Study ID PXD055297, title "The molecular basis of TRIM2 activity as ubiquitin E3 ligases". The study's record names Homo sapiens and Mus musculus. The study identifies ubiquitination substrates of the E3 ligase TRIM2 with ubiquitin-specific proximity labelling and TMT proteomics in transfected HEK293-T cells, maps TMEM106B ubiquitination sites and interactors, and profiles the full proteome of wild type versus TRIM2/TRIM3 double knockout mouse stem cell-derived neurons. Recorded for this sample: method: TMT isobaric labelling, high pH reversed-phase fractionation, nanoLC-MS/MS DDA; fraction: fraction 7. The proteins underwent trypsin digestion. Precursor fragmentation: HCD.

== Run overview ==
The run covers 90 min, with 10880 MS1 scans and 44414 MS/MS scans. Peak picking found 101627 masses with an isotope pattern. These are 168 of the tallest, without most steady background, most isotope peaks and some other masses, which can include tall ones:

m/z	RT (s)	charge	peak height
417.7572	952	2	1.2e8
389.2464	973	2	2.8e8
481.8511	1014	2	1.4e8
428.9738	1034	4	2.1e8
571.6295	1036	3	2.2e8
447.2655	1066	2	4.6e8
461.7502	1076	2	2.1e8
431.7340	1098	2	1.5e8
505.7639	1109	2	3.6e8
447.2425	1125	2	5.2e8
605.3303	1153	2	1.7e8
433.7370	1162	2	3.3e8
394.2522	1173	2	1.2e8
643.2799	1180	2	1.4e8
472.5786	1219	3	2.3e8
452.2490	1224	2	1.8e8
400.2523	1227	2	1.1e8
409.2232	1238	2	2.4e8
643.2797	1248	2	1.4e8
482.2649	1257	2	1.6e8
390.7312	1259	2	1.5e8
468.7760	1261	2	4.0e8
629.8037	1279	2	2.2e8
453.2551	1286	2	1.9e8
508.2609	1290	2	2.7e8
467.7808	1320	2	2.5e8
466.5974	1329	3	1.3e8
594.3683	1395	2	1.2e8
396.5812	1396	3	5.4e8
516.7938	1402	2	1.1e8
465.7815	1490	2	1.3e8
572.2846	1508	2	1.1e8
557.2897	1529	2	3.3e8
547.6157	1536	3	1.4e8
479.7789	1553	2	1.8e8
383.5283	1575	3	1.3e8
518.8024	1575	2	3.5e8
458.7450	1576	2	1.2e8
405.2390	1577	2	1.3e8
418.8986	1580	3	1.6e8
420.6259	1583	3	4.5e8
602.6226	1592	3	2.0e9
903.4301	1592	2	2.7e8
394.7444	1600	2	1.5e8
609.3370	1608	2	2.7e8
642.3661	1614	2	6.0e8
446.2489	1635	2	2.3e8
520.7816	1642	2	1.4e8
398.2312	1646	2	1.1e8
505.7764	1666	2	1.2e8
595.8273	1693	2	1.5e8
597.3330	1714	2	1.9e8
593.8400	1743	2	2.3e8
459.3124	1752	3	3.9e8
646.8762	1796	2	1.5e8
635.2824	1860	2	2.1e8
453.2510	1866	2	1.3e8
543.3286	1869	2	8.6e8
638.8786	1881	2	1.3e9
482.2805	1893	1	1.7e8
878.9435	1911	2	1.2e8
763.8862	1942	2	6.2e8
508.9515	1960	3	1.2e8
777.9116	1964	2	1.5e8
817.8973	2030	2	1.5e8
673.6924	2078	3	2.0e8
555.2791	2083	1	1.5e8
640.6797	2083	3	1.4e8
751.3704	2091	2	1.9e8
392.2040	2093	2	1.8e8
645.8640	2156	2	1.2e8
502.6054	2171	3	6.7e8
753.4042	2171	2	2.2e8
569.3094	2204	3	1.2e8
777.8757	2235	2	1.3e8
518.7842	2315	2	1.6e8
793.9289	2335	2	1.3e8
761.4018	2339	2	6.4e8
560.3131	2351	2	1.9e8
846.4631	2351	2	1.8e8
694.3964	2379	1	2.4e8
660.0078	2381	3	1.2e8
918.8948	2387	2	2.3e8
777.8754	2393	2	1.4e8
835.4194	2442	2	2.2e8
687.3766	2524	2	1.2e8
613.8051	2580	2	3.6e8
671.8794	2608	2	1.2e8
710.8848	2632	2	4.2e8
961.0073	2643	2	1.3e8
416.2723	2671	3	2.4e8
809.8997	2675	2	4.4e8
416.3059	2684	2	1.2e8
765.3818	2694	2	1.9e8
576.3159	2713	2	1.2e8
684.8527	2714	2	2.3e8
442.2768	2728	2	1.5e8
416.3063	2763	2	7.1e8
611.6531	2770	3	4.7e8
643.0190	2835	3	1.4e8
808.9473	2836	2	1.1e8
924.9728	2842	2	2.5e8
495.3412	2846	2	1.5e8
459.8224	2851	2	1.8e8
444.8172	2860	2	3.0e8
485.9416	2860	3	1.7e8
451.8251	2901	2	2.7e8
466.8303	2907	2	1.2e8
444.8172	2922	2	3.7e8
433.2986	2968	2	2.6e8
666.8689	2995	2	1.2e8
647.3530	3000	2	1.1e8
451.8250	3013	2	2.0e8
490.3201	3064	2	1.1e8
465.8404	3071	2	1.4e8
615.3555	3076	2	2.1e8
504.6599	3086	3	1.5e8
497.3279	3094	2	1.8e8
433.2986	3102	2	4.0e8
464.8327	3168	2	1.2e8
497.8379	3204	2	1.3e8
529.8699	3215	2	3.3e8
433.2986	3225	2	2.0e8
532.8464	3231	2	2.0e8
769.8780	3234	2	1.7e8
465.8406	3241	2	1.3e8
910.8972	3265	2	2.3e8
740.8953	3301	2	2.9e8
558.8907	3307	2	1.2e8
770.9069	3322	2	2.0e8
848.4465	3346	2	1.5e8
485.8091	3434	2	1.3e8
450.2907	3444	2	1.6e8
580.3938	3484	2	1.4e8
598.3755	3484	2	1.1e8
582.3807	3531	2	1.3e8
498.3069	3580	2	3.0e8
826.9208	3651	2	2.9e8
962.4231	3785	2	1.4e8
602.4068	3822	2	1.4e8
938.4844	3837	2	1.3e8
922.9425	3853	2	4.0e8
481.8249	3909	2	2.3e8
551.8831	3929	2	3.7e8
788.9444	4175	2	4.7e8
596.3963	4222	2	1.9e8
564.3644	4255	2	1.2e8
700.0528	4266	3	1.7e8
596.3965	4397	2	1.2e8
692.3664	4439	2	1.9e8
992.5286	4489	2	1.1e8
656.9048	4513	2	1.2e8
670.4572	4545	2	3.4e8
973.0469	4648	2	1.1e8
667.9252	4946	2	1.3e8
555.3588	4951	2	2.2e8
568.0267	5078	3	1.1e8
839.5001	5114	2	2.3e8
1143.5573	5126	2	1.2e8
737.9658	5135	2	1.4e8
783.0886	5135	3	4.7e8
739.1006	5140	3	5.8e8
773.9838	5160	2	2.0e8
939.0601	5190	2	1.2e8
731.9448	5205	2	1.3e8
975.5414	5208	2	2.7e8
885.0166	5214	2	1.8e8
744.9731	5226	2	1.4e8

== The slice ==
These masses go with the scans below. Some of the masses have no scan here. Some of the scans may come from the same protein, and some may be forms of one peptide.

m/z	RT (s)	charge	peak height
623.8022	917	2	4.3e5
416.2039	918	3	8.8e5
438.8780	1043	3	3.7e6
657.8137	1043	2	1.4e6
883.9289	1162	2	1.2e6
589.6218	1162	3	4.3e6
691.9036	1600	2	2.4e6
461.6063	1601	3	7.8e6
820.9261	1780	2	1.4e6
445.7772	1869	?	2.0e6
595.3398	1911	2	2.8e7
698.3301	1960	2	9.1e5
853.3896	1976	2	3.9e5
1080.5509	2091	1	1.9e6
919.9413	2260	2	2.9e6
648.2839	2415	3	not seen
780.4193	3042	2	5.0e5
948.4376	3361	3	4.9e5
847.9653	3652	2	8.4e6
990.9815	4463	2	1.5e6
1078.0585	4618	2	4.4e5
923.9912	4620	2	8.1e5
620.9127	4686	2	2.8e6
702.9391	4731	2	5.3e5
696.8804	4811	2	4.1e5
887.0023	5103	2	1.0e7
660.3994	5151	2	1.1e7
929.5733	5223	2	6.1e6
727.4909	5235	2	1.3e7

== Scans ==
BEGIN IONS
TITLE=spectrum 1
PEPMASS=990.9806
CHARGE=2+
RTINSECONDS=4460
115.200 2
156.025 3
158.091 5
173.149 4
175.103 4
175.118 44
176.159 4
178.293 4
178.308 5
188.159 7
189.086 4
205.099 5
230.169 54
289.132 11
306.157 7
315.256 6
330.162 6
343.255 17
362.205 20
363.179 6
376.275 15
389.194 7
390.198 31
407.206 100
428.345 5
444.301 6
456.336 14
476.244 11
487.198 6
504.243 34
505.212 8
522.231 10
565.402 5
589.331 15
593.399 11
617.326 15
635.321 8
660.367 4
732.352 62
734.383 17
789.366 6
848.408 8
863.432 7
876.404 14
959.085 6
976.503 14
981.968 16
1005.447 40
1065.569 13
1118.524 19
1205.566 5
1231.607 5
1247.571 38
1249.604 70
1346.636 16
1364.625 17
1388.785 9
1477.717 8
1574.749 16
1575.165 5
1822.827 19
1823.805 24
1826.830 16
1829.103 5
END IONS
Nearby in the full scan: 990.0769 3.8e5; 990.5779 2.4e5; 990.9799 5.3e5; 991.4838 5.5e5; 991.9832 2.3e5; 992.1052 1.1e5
Match: [TMT6plex]-C[Carbamidomethyl]NLDGSELEVIDTMR [99%]
Fragment annotation: y1 at 175.118, y2 at 306.157, y3 at 407.206, y4 at 522.231, y5 at 635.321, y6 at 734.383, y7 at 863.432, y8 at 976.503, y11 at 1249.604, y12 at 1364.625, y13 at 1477.717, b1 at 390.198, b2 at 504.243, b3 at 617.326, b4 at 732.352, b5 at 789.366, b6 at 876.404, b7 at 1005.447, b8 at 1118.524, b9 at 1247.571, b10 at 1346.636, b12 at 1574.749, y1-NH3 at 158.091, y2-NH3 at 289.132, y3-H2O at 389.194, y4-NH3 at 505.212, y11-H2O at 1231.607, a1 at 362.205, a2 at 476.244, a3 at 589.331, a6 at 848.408, p-H2O 2+ at 981.968, int SEL at 330.162, intact tag at 230.169

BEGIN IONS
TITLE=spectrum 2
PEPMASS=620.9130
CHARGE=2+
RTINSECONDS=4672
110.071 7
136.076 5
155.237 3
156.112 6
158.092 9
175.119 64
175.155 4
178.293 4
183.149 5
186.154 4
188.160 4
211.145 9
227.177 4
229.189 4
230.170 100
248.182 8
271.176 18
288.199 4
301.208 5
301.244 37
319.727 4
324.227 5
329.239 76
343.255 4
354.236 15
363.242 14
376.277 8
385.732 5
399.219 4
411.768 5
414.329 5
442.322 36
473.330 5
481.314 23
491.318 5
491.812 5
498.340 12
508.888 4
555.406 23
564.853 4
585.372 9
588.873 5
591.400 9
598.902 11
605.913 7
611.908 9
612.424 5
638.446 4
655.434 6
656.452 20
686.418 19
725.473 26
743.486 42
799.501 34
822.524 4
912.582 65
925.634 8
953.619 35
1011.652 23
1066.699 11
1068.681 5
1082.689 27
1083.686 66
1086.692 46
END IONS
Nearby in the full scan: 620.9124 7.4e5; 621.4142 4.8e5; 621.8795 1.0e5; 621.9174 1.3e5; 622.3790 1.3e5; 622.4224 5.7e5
Match: [TMT6plex]-VILTSPLIR [99%]
Fragment annotation: y1 at 175.119, y2 at 288.199, y4 at 498.340, y5 at 585.372, y6 at 686.418, y7 at 799.501, y8 at 912.582, b1 at 329.239, b2 at 442.322, b3 at 555.406, b4 at 656.452, b5 at 743.486, b7 at 953.619, b8 at 1066.699, y1-NH3 at 158.092, y2-NH3 at 271.176, y4-NH3 at 481.314, b4-H2O at 638.446, b5-H2O at 725.473, b6-H2O at 822.524, a1 at 301.244, a2 at 414.329, p-H2O 2+ at 611.908, int PL-CO at 183.149, int PL at 211.145, int IL at 227.177, int PLI at 324.227, intact tag at 230.170

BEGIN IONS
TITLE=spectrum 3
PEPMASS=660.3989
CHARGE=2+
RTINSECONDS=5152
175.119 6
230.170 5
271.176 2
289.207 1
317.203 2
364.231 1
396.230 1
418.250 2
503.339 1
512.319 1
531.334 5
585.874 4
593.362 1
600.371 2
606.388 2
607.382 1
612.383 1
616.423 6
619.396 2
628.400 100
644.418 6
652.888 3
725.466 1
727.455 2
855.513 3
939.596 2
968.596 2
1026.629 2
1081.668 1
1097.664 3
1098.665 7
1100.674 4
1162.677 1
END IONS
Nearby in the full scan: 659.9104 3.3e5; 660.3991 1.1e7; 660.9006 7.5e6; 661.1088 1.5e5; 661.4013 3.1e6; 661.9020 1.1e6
Match: [TMT6plex]-STLIM[Oxidation]QLLR [85%]
Fragment annotation: y1 at 175.119, b1 at 317.203, b2 at 418.250, b3 at 531.334, b4 at 644.418, y2-NH3 at 271.176, y4-NH3 at 512.319, y5-CH4SO at 612.383, y6-CH4SO at 725.466, y8-CH4SO at 939.596, b5-CH4SO at 727.455, b6-CH4SO at 855.513, b7-CH4SO at 968.596, a1 at 289.207, a3 at 503.339, a4 at 616.423, p-CH4SO 2+ at 628.400, intact tag at 230.170

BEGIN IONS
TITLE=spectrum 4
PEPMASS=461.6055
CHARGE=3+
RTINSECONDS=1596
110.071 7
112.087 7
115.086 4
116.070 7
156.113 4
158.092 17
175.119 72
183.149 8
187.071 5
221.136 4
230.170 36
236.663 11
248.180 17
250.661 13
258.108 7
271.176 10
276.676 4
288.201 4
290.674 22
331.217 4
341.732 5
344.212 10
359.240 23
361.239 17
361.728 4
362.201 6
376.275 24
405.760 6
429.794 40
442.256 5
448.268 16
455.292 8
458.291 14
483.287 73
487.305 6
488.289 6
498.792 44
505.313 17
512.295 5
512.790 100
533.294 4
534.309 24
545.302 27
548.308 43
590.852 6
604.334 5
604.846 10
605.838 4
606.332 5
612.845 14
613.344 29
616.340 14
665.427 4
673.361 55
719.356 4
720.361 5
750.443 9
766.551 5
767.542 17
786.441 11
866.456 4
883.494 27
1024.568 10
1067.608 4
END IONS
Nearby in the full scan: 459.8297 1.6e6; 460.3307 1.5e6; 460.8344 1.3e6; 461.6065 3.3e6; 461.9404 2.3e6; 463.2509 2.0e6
Match: [TMT6plex]-NRPLGAGEALR [99%]
Fragment annotation: y1 at 175.119, y2 at 288.201, y3 at 359.240, y4 at 488.289, y5 at 545.302, y6 at 616.340, y7 at 673.361, y8 at 786.441, y9 at 883.494, y9 2+ at 442.256, b1 at 344.212, b2 2+ at 250.661, b7 2+ at 448.268, b8 at 1024.568, b8 2+ at 512.790, b9 2+ at 548.308, b10 2+ at 604.846, y1-NH3 at 158.092, y2-NH3 at 271.176, b2-NH3 at 483.287, b3-NH3 2+ at 290.674, b5-NH3 at 750.443, int GE at 187.071, int AGE at 258.108, imm(R-NH3) at 112.087, intact tag at 230.170

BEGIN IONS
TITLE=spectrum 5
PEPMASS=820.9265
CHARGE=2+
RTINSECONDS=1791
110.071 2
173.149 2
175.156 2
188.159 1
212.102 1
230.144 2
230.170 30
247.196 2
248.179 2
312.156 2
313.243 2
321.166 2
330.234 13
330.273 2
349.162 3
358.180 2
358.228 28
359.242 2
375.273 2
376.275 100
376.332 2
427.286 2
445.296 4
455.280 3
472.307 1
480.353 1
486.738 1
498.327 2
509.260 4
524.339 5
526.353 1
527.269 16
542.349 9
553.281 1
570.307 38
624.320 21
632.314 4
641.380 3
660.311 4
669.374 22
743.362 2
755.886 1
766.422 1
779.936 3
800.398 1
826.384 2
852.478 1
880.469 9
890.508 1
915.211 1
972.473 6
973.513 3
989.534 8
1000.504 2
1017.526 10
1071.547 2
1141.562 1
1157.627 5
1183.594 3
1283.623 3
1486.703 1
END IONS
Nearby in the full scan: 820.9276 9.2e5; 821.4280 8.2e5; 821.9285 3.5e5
Match: [TMT6plex]-QPDVPNHPC[Trioxidation]K[TMT6plex] [90%]
Fragment annotation: y1 at 376.275, y2 at 527.269, y3 at 624.320, y6 at 972.473, y6 2+ at 486.738, y7 at 1071.547, y9 at 1283.623, b1 at 358.228, b2 at 455.280, b3 at 570.307, b4 at 669.374, b5 at 766.422, b6 at 880.469, b7 at 1017.526, b7 2+ at 509.260, y1-NH3 at 359.242, b3-NH3 at 553.281, b7-NH3 at 1000.504, a1 at 330.234, a2 at 427.286, a4 at 641.380, a6 at 852.478, a7 at 989.534, int PN at 212.102, int PDV at 312.156, int PNH at 349.162, int PDVPNH at 660.311, imm(H) at 110.071, intact tag at 230.170

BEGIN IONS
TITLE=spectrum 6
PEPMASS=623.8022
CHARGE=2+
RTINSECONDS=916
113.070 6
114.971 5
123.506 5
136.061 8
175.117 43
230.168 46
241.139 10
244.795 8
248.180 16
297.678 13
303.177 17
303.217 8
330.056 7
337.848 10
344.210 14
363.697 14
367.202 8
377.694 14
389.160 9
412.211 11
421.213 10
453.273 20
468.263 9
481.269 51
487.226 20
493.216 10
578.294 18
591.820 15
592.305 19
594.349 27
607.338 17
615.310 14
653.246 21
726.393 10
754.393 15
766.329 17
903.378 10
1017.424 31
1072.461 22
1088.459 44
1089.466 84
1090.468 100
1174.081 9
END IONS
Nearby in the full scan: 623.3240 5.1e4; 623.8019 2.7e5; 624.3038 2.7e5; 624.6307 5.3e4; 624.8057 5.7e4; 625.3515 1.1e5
Match: [TMT6plex]-GGHLC[Carbamidomethyl]SC[Carbamidomethyl]AR [99%]
Fragment annotation: y1 at 175.117, y4 at 493.216, y5 at 653.246, y6 at 766.329, y7 at 903.378, b2 at 344.210, b3 at 481.269, b4 at 594.349, b4 2+ at 297.678, b5 2+ at 377.694, b6 2+ at 421.213, y3-NH3 at 389.160, b6-H2O 2+ at 412.211, a3 at 453.273, intact tag at 230.168

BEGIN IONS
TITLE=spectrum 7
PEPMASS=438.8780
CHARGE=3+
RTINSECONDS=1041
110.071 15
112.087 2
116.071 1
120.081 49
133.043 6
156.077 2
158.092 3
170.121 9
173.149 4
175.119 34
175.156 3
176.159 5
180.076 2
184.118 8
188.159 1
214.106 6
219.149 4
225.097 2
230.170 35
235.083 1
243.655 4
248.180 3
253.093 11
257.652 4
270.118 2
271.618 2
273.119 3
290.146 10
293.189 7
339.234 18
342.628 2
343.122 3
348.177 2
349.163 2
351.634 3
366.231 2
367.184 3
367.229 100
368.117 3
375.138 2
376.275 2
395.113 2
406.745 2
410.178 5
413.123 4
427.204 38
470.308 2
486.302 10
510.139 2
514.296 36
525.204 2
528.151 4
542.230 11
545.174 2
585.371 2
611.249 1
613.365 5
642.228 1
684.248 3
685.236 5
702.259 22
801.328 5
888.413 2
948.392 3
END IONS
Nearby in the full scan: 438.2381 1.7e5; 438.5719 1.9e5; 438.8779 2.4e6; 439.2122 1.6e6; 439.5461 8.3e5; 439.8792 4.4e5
Match: [TMT6plex]-HFVC[Carbamidomethyl]DHDR [99%]
Fragment annotation: y1 at 175.119, y2 at 290.146, y3 at 427.204, y3 2+ at 214.106, y4 at 542.230, y4 2+ at 271.618, y5 at 702.259, y5 2+ at 351.634, y6 at 801.328, y7 at 948.392, b1 at 367.229, b1 2+ at 184.118, b2 at 514.296, b2 2+ at 257.652, b3 at 613.365, y1-NH3 at 158.092, y2-NH3 at 273.119, y3-NH3 at 410.178, y4-NH3 at 525.204, y5-H2O at 684.248, y5-NH3 at 685.236, y5-H2O 2+ at 342.628, y5-NH3 2+ at 343.122, a1 at 339.234, a2 at 486.302, a3 at 585.371, int DH-CO at 225.097, int DH at 253.093, int DHD at 368.117, int C[Carbamidomethyl]DH at 413.123, int C[Carbamidomethyl]DHD at 528.151, imm(H) at 110.071, imm(R-NH3) at 112.087, imm(F) at 120.081, imm(C(cam)) at 133.043, intact tag at 230.170

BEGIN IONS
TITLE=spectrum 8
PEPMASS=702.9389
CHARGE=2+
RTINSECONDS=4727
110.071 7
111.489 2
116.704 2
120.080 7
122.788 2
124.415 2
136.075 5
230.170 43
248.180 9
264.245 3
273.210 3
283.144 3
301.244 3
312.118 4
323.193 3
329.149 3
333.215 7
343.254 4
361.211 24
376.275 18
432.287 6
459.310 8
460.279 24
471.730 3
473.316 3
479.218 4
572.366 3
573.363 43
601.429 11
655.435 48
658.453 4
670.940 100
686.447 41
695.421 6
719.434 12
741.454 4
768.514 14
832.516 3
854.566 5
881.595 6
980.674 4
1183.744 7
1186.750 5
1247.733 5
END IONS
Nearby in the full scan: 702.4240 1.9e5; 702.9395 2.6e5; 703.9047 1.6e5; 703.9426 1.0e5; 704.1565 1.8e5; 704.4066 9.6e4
Match: [TMT6plex]-MVLLPVM[Oxidation]K[TMT6plex] [98%]
Fragment annotation: y1 at 376.275, y4 at 719.434, y5 at 832.516, b1 at 361.211, b2 at 460.279, b3 at 573.363, b4 at 686.447, y2-CH4SO at 459.310, y4-CH4SO at 655.435, y5-CH4SO at 768.514, y7-CH4SO at 980.674, a1 at 333.215, a2 at 432.287, a4 at 658.453, p-CH4SO 2+ at 670.940, intact tag at 230.170

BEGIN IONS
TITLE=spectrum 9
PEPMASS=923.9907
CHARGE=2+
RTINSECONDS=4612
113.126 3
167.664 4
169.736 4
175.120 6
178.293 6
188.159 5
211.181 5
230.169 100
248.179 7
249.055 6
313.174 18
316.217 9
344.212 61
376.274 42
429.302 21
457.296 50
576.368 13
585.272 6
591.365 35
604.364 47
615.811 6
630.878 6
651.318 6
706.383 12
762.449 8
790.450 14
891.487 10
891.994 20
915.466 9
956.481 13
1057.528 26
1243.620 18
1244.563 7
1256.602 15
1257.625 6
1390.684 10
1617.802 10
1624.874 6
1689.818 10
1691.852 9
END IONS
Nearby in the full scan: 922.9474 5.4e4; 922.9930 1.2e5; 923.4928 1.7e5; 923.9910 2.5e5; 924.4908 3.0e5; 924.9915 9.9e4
Match: [TMT6plex]-NLFWTSYDTNK[TMT6plex] [99%]
Fragment annotation: y1 at 376.274, y3 at 591.365, y4 at 706.383, y6 at 956.481, y7 at 1057.528, y8 at 1243.620, y9 at 1390.684, b1 at 344.212, b2 at 457.296, b3 at 604.364, b4 at 790.450, b5 at 891.487, b8 at 1256.602, a1 at 316.217, a2 at 429.302, a3 at 576.368, a4 at 762.449, p-NH3 2+ at 915.466, intact tag at 230.169

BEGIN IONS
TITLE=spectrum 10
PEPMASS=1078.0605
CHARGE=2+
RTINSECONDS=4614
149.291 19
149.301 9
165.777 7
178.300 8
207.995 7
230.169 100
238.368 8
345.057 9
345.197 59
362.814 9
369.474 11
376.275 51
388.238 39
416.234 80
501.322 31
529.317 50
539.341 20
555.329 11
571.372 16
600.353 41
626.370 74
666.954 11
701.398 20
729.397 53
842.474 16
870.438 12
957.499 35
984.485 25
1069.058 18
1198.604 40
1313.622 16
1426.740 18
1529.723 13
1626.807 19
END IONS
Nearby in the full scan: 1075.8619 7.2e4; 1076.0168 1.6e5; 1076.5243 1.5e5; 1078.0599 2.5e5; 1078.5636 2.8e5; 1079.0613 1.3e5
Match: [TMT6plex]-DAIAELDTLNEDSYK[TMT6plex] [99%]
Fragment annotation: y1 at 376.275, y2 at 539.341, y3 at 626.370, y5 at 870.438, y6 at 984.485, y8 at 1198.604, y9 at 1313.622, y10 at 1426.740, y12 at 1626.807, b1 at 345.197, b2 at 416.234, b3 at 529.317, b4 at 600.353, b5 at 729.397, b6 at 842.474, b7 at 957.499, a2 at 388.238, a3 at 501.322, a5 at 701.398, p-H2O 2+ at 1069.058, intact tag at 230.169

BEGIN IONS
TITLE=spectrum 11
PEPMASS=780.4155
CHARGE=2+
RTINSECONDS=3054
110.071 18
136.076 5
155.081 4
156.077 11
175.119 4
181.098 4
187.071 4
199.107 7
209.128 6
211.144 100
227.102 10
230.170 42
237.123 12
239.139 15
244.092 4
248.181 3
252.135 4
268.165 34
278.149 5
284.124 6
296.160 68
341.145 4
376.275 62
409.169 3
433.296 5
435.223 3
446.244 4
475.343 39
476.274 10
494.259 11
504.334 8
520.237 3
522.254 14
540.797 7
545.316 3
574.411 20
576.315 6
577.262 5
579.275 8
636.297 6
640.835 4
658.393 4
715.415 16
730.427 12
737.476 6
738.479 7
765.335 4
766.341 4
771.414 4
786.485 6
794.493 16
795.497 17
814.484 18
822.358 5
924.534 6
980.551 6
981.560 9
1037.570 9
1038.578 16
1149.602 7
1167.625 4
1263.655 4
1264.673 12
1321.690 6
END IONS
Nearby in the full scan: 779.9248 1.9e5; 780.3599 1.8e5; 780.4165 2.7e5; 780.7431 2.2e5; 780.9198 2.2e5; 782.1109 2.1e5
Match: no confident match

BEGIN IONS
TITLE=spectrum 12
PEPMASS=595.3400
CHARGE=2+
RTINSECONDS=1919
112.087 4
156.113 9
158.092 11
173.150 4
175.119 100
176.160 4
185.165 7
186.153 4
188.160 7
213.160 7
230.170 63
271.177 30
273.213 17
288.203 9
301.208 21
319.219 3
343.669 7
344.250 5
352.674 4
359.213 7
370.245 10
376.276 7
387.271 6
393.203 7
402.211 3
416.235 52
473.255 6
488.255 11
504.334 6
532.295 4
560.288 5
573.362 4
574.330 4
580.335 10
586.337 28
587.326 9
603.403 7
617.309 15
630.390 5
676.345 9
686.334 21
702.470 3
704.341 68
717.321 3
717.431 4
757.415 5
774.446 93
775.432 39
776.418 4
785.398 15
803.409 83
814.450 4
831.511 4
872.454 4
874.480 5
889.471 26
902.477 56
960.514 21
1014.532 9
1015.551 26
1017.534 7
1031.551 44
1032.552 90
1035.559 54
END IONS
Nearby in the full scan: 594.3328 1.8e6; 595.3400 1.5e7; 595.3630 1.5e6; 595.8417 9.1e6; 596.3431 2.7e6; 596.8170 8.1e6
Match: [TMT6plex]-ADGSGSVVLR [99%]
Fragment annotation: y1 at 175.119, y2 at 288.203, y3 at 387.271, y6 at 630.390, y7 at 717.431, y7 2+ at 359.213, y8 at 774.446, y9 at 889.471, b1 at 301.208, b2 at 416.235, b3 at 473.255, b4 at 560.288, b5 at 617.309, b6 at 704.341, b7 at 803.409, b8 at 902.477, b9 at 1015.551, y1-NH3 at 158.092, y2-NH3 at 271.177, y3-NH3 at 370.245, y8-NH3 at 757.415, y9-NH3 at 872.454, b6-H2O at 686.334, b7-H2O at 785.398, a1 at 273.213, a4 at 532.295, a6 at 676.345, a8 at 874.480, p-H2O 2+ at 586.337, int VL-CO at 185.165, int VL at 213.160, imm(R-NH3) at 112.087, intact tag at 230.170

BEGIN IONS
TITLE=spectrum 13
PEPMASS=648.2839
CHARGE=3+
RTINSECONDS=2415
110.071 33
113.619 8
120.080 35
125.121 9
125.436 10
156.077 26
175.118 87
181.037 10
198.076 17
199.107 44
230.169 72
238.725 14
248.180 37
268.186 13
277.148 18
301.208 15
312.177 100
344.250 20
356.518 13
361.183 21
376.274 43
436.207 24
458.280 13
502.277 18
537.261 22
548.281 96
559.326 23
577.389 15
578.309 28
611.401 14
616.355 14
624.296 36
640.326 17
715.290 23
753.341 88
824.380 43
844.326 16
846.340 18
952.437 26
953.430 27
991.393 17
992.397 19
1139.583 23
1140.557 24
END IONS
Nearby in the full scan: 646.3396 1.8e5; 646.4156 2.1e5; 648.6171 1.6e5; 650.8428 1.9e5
Match: [TMT6plex]-FC[Carbamidomethyl]SEAQFEC[Carbamidomethyl]QN[Deamidated]HR [90%]; or [TMT6plex]-FC[Carbamidomethyl]SEAQFEC[Carbamidomethyl]Q[Deamidated]NHR [5%]
Fragment annotation (best match): y1 at 175.118, y2 at 312.177, y5 at 715.290, y6 at 844.326, y7 at 991.393, b2 at 537.261, b3 at 624.296, b4 at 753.341, b5 at 824.380, b6 at 952.437, imm(H) at 110.071, imm(F) at 120.080, intact tag at 230.169, y7 13C at 992.397

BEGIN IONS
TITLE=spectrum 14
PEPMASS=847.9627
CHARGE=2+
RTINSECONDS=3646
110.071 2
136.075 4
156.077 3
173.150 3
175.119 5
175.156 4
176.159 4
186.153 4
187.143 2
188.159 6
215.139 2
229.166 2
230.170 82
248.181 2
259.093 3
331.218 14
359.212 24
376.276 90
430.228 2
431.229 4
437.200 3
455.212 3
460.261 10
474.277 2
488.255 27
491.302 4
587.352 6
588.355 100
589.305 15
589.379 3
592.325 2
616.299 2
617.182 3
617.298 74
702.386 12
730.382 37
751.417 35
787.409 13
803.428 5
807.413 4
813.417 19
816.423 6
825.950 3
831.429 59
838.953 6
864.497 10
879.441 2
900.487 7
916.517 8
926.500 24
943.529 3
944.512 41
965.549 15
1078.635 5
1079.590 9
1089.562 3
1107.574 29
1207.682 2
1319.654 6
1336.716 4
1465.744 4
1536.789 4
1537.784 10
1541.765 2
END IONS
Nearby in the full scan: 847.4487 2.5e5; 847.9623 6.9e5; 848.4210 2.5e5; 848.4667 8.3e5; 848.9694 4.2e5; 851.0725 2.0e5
Match: [TMT6plex]-EEEITLYPDK[TMT6plex] [99%]
Fragment annotation: y1 at 376.276, y2 at 491.302, y3 at 588.355, y4 at 751.417, y5 at 864.497, y6 at 965.549, y7 at 1078.635, y8 at 1207.682, y9 at 1336.716, b1 at 359.212, b2 at 488.255, b3 at 617.298, b4 at 730.382, b5 at 831.429, b6 at 944.512, b7 at 1107.574, b9 at 1319.654, y2-NH3 at 474.277, b5-H2O at 813.417, b6-H2O at 926.500, b7-H2O at 1089.562, a1 at 331.218, a2 at 460.261, a3 at 589.305, a4 at 702.386, a6 at 916.517, p-H2O 2+ at 838.953, int IT-CO at 187.143, int IT at 215.139, int EE at 259.093, imm(Y) at 136.075, intact tag at 230.170

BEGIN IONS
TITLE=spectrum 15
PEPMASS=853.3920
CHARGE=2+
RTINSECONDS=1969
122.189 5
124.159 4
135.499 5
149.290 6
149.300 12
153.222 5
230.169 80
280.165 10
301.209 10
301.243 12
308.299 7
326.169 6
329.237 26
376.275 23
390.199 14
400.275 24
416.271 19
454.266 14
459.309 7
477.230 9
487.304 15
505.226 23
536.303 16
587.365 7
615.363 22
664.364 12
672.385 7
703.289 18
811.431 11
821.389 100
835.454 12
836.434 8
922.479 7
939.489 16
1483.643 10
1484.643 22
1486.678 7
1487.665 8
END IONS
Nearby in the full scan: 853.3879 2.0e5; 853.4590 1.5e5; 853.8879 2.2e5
Match: [TMT6plex]-C[Carbamidomethyl]DM[Oxidation]DQFQC[Carbamidomethyl]K[TMT6plex] [99%]
Fragment annotation: y1 at 376.275, y2 at 536.303, y3 at 664.364, y4 at 811.431, y5 at 939.489, b1 at 390.199, b2 at 505.226, b4-CH4SO at 703.289, a2 at 477.230, p-CH4SO 2+ at 821.389, intact tag at 230.169

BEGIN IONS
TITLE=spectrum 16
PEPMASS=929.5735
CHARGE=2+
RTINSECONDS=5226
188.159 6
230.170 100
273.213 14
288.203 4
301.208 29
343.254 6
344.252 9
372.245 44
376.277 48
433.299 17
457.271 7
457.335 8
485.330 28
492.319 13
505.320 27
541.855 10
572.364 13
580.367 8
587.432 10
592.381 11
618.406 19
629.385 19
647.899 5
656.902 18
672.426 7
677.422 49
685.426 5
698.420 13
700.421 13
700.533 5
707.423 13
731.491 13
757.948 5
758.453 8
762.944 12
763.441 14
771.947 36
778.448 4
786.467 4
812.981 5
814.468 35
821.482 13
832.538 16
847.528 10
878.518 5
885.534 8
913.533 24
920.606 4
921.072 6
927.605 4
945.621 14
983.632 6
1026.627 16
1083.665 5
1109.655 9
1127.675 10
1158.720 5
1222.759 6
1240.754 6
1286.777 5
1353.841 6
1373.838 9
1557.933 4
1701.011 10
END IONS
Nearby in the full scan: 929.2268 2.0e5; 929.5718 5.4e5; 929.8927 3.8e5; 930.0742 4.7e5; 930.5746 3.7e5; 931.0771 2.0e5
Match: [TMT6plex]-AALSGANVLTLIEK[TMT6plex] [99%]
Fragment annotation: y1 at 376.277, y2 at 505.320, y3 at 618.406, y4 at 731.491, y5 at 832.538, y6 at 945.621, y8 at 1158.720, y10 at 1286.777, y11 at 1373.838, y13 at 1557.933, b1 at 301.208, b2 at 372.245, b3 at 485.330, b4 at 572.364, b5 at 629.385, b6 at 700.421, b7 at 814.468, b8 at 913.533, b9 at 1026.627, b10 at 1127.675, b11 at 1240.754, b12 at 1353.841, y6-H2O at 927.605, b10-H2O at 1109.655, b11-H2O at 1222.759, a1 at 273.213, a2 at 344.252, a3 at 457.335, a6 at 672.426, a7 at 786.467, a8 at 885.534, p-NH3 2+ at 921.072, int TLIE at 457.271, intact tag at 230.170

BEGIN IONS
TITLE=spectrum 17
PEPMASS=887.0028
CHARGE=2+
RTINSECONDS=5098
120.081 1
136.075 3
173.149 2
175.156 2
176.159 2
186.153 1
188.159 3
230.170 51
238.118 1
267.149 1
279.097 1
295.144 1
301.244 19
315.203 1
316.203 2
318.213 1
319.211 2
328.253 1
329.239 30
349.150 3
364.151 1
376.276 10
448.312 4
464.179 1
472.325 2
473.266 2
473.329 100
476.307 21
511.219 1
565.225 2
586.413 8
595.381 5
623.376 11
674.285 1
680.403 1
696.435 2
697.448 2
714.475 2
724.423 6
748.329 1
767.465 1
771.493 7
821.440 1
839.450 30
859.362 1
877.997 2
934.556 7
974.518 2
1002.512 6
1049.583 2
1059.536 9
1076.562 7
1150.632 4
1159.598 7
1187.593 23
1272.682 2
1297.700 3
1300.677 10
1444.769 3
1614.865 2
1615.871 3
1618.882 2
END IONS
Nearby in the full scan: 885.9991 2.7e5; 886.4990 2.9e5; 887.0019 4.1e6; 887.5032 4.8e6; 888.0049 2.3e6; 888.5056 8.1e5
Match: [TMT6plex]-VFFTDYGQIPK[TMT6plex] [99%]
Fragment annotation: y1 at 376.276, y2 at 473.329, y3 at 586.413, y4 at 714.475, y5 at 771.493, y6 at 934.556, y7 at 1049.583, y8 at 1150.632, y9 at 1297.700, y10 at 1444.769, b1 at 329.239, b2 at 476.307, b3 at 623.376, b4 at 724.423, b5 at 839.450, b6 at 1002.512, b7 at 1059.536, b8 at 1187.593, b9 at 1300.677, y4-NH3 at 697.448, b5-H2O at 821.440, a1 at 301.244, a2 at 448.312, a3 at 595.381, a6 at 974.518, a8 at 1159.598, a9 at 1272.682, p-H2O 2+ at 877.997, int FF-CO at 267.149, int DY at 279.097, int FF at 295.144, int YGQ at 349.150, int FTD at 364.151, int DYGQ at 464.179, int FFTD at 511.219, imm(F) at 120.081, imm(Y) at 136.075, intact tag at 230.170

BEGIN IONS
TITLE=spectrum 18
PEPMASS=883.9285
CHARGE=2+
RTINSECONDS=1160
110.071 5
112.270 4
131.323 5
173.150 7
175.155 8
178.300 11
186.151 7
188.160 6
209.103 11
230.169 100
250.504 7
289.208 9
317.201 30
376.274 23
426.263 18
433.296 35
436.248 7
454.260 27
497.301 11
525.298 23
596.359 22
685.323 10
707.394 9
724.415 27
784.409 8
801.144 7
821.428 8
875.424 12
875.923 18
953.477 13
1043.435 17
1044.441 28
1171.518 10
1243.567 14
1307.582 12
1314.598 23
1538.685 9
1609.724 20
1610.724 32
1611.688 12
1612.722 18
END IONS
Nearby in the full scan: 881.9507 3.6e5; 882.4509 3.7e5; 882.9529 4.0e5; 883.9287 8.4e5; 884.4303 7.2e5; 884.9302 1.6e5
Match: [TMT6plex]-SHAC[Carbamidomethyl]ENDQYGK[TMT6plex] [99%]
Fragment annotation: y1 at 376.274, y2 at 433.296, y3 at 596.359, y4 at 724.415, y6 at 953.477, b1 at 317.201, b2 at 454.260, b3 at 525.298, b4 at 685.323, b7 at 1043.435, y4-NH3 at 707.394, y5-H2O at 821.428, b2-H2O at 436.248, a1 at 289.208, a2 at 426.263, a3 at 497.301, p-NH3 2+ at 875.424, int HA at 209.103, imm(H) at 110.071, intact tag at 230.169, p-NH3 2+ 13C at 875.923

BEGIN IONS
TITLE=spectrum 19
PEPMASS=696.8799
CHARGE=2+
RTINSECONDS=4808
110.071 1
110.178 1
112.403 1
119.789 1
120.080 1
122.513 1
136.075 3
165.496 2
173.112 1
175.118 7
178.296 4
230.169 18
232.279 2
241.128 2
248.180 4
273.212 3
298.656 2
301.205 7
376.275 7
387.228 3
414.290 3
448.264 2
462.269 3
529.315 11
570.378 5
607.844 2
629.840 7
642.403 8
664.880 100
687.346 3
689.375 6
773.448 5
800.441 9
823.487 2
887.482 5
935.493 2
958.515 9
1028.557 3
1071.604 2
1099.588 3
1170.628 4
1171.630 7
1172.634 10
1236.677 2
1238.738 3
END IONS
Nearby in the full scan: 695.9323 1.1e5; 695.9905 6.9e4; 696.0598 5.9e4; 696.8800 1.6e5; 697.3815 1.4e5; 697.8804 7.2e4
Match: [TMT6plex]-AIDLMNALM[Oxidation]R [99%]
Fragment annotation: y1 at 175.118, b1 at 301.205, b2 at 414.290, b3 at 529.315, b4 at 642.403, b5 at 773.448, b6 at 887.482, b7 at 958.515, b8 at 1071.604, y7-CH4SO at 800.441, y9-CH4SO at 1028.557, a1 at 273.212, p-CH4SO 2+ at 664.880, intact tag at 230.169

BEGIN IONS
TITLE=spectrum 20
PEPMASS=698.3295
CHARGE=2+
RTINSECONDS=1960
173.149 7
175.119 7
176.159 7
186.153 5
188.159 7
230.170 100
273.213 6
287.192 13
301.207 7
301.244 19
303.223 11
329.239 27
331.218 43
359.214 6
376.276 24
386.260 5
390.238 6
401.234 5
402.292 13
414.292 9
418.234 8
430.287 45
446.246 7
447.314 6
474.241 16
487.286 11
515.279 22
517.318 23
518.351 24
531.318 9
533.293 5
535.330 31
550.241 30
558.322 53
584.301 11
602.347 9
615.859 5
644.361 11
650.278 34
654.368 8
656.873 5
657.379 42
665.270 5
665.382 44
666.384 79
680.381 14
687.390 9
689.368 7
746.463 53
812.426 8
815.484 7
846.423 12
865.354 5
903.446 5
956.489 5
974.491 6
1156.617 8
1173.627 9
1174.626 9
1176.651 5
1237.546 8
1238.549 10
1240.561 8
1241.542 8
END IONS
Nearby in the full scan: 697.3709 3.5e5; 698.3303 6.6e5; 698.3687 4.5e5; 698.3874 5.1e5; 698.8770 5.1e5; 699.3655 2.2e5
Match: [TMT6plex]-GMLAEDGASC[Carbamidomethyl]R [90%]
Fragment annotation: y1 at 175.119, y5 at 550.241, y6 at 665.270, y8 at 865.354, b1 at 287.192, b2 at 418.234, b3 at 531.318, b4 at 602.347, b6 at 846.423, b7 at 903.446, b8 at 974.491, a2 at 390.238, intact tag at 230.170

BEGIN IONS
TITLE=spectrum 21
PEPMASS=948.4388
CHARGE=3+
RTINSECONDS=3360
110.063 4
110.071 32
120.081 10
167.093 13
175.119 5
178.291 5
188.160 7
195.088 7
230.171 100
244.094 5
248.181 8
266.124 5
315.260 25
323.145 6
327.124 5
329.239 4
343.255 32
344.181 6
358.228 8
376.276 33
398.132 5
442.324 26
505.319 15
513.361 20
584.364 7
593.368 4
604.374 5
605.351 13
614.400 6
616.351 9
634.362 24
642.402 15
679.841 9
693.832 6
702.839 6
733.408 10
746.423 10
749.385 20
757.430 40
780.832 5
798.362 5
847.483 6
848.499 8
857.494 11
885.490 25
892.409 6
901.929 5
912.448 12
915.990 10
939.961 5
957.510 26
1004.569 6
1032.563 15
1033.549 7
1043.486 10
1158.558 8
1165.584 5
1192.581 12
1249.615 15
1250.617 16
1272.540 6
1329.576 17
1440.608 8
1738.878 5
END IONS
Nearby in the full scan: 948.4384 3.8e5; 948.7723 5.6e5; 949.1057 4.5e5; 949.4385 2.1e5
Match: [TMT6plex]-IVAEDQFC[Carbamidomethyl]GHQGNDMYDEEK[TMT6plex] [99%]
Fragment annotation: y1 at 376.276, y2 at 505.319, y3 at 634.362, y4 at 749.385, y5 at 912.448, y6 at 1043.486, y9 at 1329.576, b1 at 343.255, b2 at 442.324, b3 at 513.361, b4 at 642.402, b5 at 757.430, b6 at 885.490, b7 at 1032.563, b8 at 1192.581, b9 at 1249.615, b10 2+ at 693.832, y3-H2O at 616.351, y10-NH3 at 1440.608, b14-NH3 2+ at 892.409, a1 at 315.260, a6 at 857.494, int GH-CO at 167.093, int GH at 195.088, int DQ at 244.094, int HQ at 266.124, int GHQ at 323.145, imm(H) at 110.071, imm(F) at 120.081, intact tag at 230.171, b9 13C at 1250.617

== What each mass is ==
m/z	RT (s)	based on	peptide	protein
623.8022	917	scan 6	[TMT6plex]-GGHLC[Carbamidomethyl]SC[Carbamidomethyl]AR	Lrp1
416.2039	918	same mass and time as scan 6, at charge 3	[TMT6plex]-GGHLC[Carbamidomethyl]SC[Carbamidomethyl]AR	Lrp1
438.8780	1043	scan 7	[TMT6plex]-HFVC[Carbamidomethyl]DHDR	Lrp1
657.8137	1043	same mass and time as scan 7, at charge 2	[TMT6plex]-HFVC[Carbamidomethyl]DHDR	Lrp1
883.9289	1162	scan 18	[TMT6plex]-SHAC[Carbamidomethyl]ENDQYGK[TMT6plex]	Lrp1
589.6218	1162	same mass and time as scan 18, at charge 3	[TMT6plex]-SHAC[Carbamidomethyl]ENDQYGK[TMT6plex]	Lrp1
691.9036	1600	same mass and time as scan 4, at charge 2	[TMT6plex]-NRPLGAGEALR	Strbp
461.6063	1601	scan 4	[TMT6plex]-NRPLGAGEALR	Strbp
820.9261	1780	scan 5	[TMT6plex]-QPDVPNHPC[Trioxidation]K[TMT6plex]	Lrp1
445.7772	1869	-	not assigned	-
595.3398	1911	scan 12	[TMT6plex]-ADGSGSVVLR	Lrp1
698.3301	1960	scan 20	[TMT6plex]-GMLAEDGASC[Carbamidomethyl]R	Lrp1
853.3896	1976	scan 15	[TMT6plex]-C[Carbamidomethyl]DM[Oxidation]DQFQC[Carbamidomethyl]K[TMT6plex]	Lrp1
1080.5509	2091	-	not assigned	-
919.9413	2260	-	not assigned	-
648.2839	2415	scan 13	[TMT6plex]-FC[Carbamidomethyl]SEAQFEC[Carbamidomethyl]QN[Deamidated]HR (site uncertain)	Lrp1
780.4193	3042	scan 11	not assigned	-
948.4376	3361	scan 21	[TMT6plex]-IVAEDQFC[Carbamidomethyl]GHQGNDMYDEEK[TMT6plex]	Usp7
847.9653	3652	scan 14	[TMT6plex]-EEEITLYPDK[TMT6plex]	Usp7
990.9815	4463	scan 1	[TMT6plex]-C[Carbamidomethyl]NLDGSELEVIDTMR	Lrp1
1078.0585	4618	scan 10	[TMT6plex]-DAIAELDTLNEDSYK[TMT6plex]	Ywhag (or a close relative)
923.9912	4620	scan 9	[TMT6plex]-NLFWTSYDTNK[TMT6plex]	Lrp1
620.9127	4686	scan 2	[TMT6plex]-VILTSPLIR	Strbp
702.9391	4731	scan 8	[TMT6plex]-MVLLPVM[Oxidation]K[TMT6plex]	Strbp
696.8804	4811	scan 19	[TMT6plex]-AIDLMNALM[Oxidation]R	Strbp
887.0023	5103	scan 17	[TMT6plex]-VFFTDYGQIPK[TMT6plex]	Lrp1
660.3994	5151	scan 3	[TMT6plex]-STLIM[Oxidation]QLLR	Ywhag (or a close relative)
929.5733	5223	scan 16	[TMT6plex]-AALSGANVLTLIEK[TMT6plex]	Lrp1
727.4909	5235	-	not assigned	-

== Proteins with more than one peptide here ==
- Scans 1, 5, 6, 7, 9, 12, 13, 15, 16, 17, 18 and 20: 12 peptides of Prolow-density lipoprotein receptor-related protein 1 (Lrp1, Q91ZX7). These scans cover residues 338-348, 476-486, 1672-1682, 1770-1784, 1816-1825, 2186-2196, 2362-2375, 2734-2746, 2835-2842, 3287-3296, 3614-3622 and 3844-3852 of its 4545 residues.
- Scans 2, 4, 8 and 19: 4 peptides of Spermatid perinuclear RNA-binding protein (Strbp, Q91WM1). These scans cover residues 162-170, 255-265, 385-394 and 653-660 of its 672 residues.
- Scans 3 and 10: 2 peptides of 14-3-3 protein gamma (Ywhag, P61982). These scans cover residues 203-217 and 219-227 of its 247 residues. Each could also come from a close relative.
- Scans 14 and 21: 2 peptides of Ubiquitin carboxyl-terminal hydrolase 7 (Usp7, Q6A4J8). These scans cover residues 570-589 and 906-915 of its 1103 residues.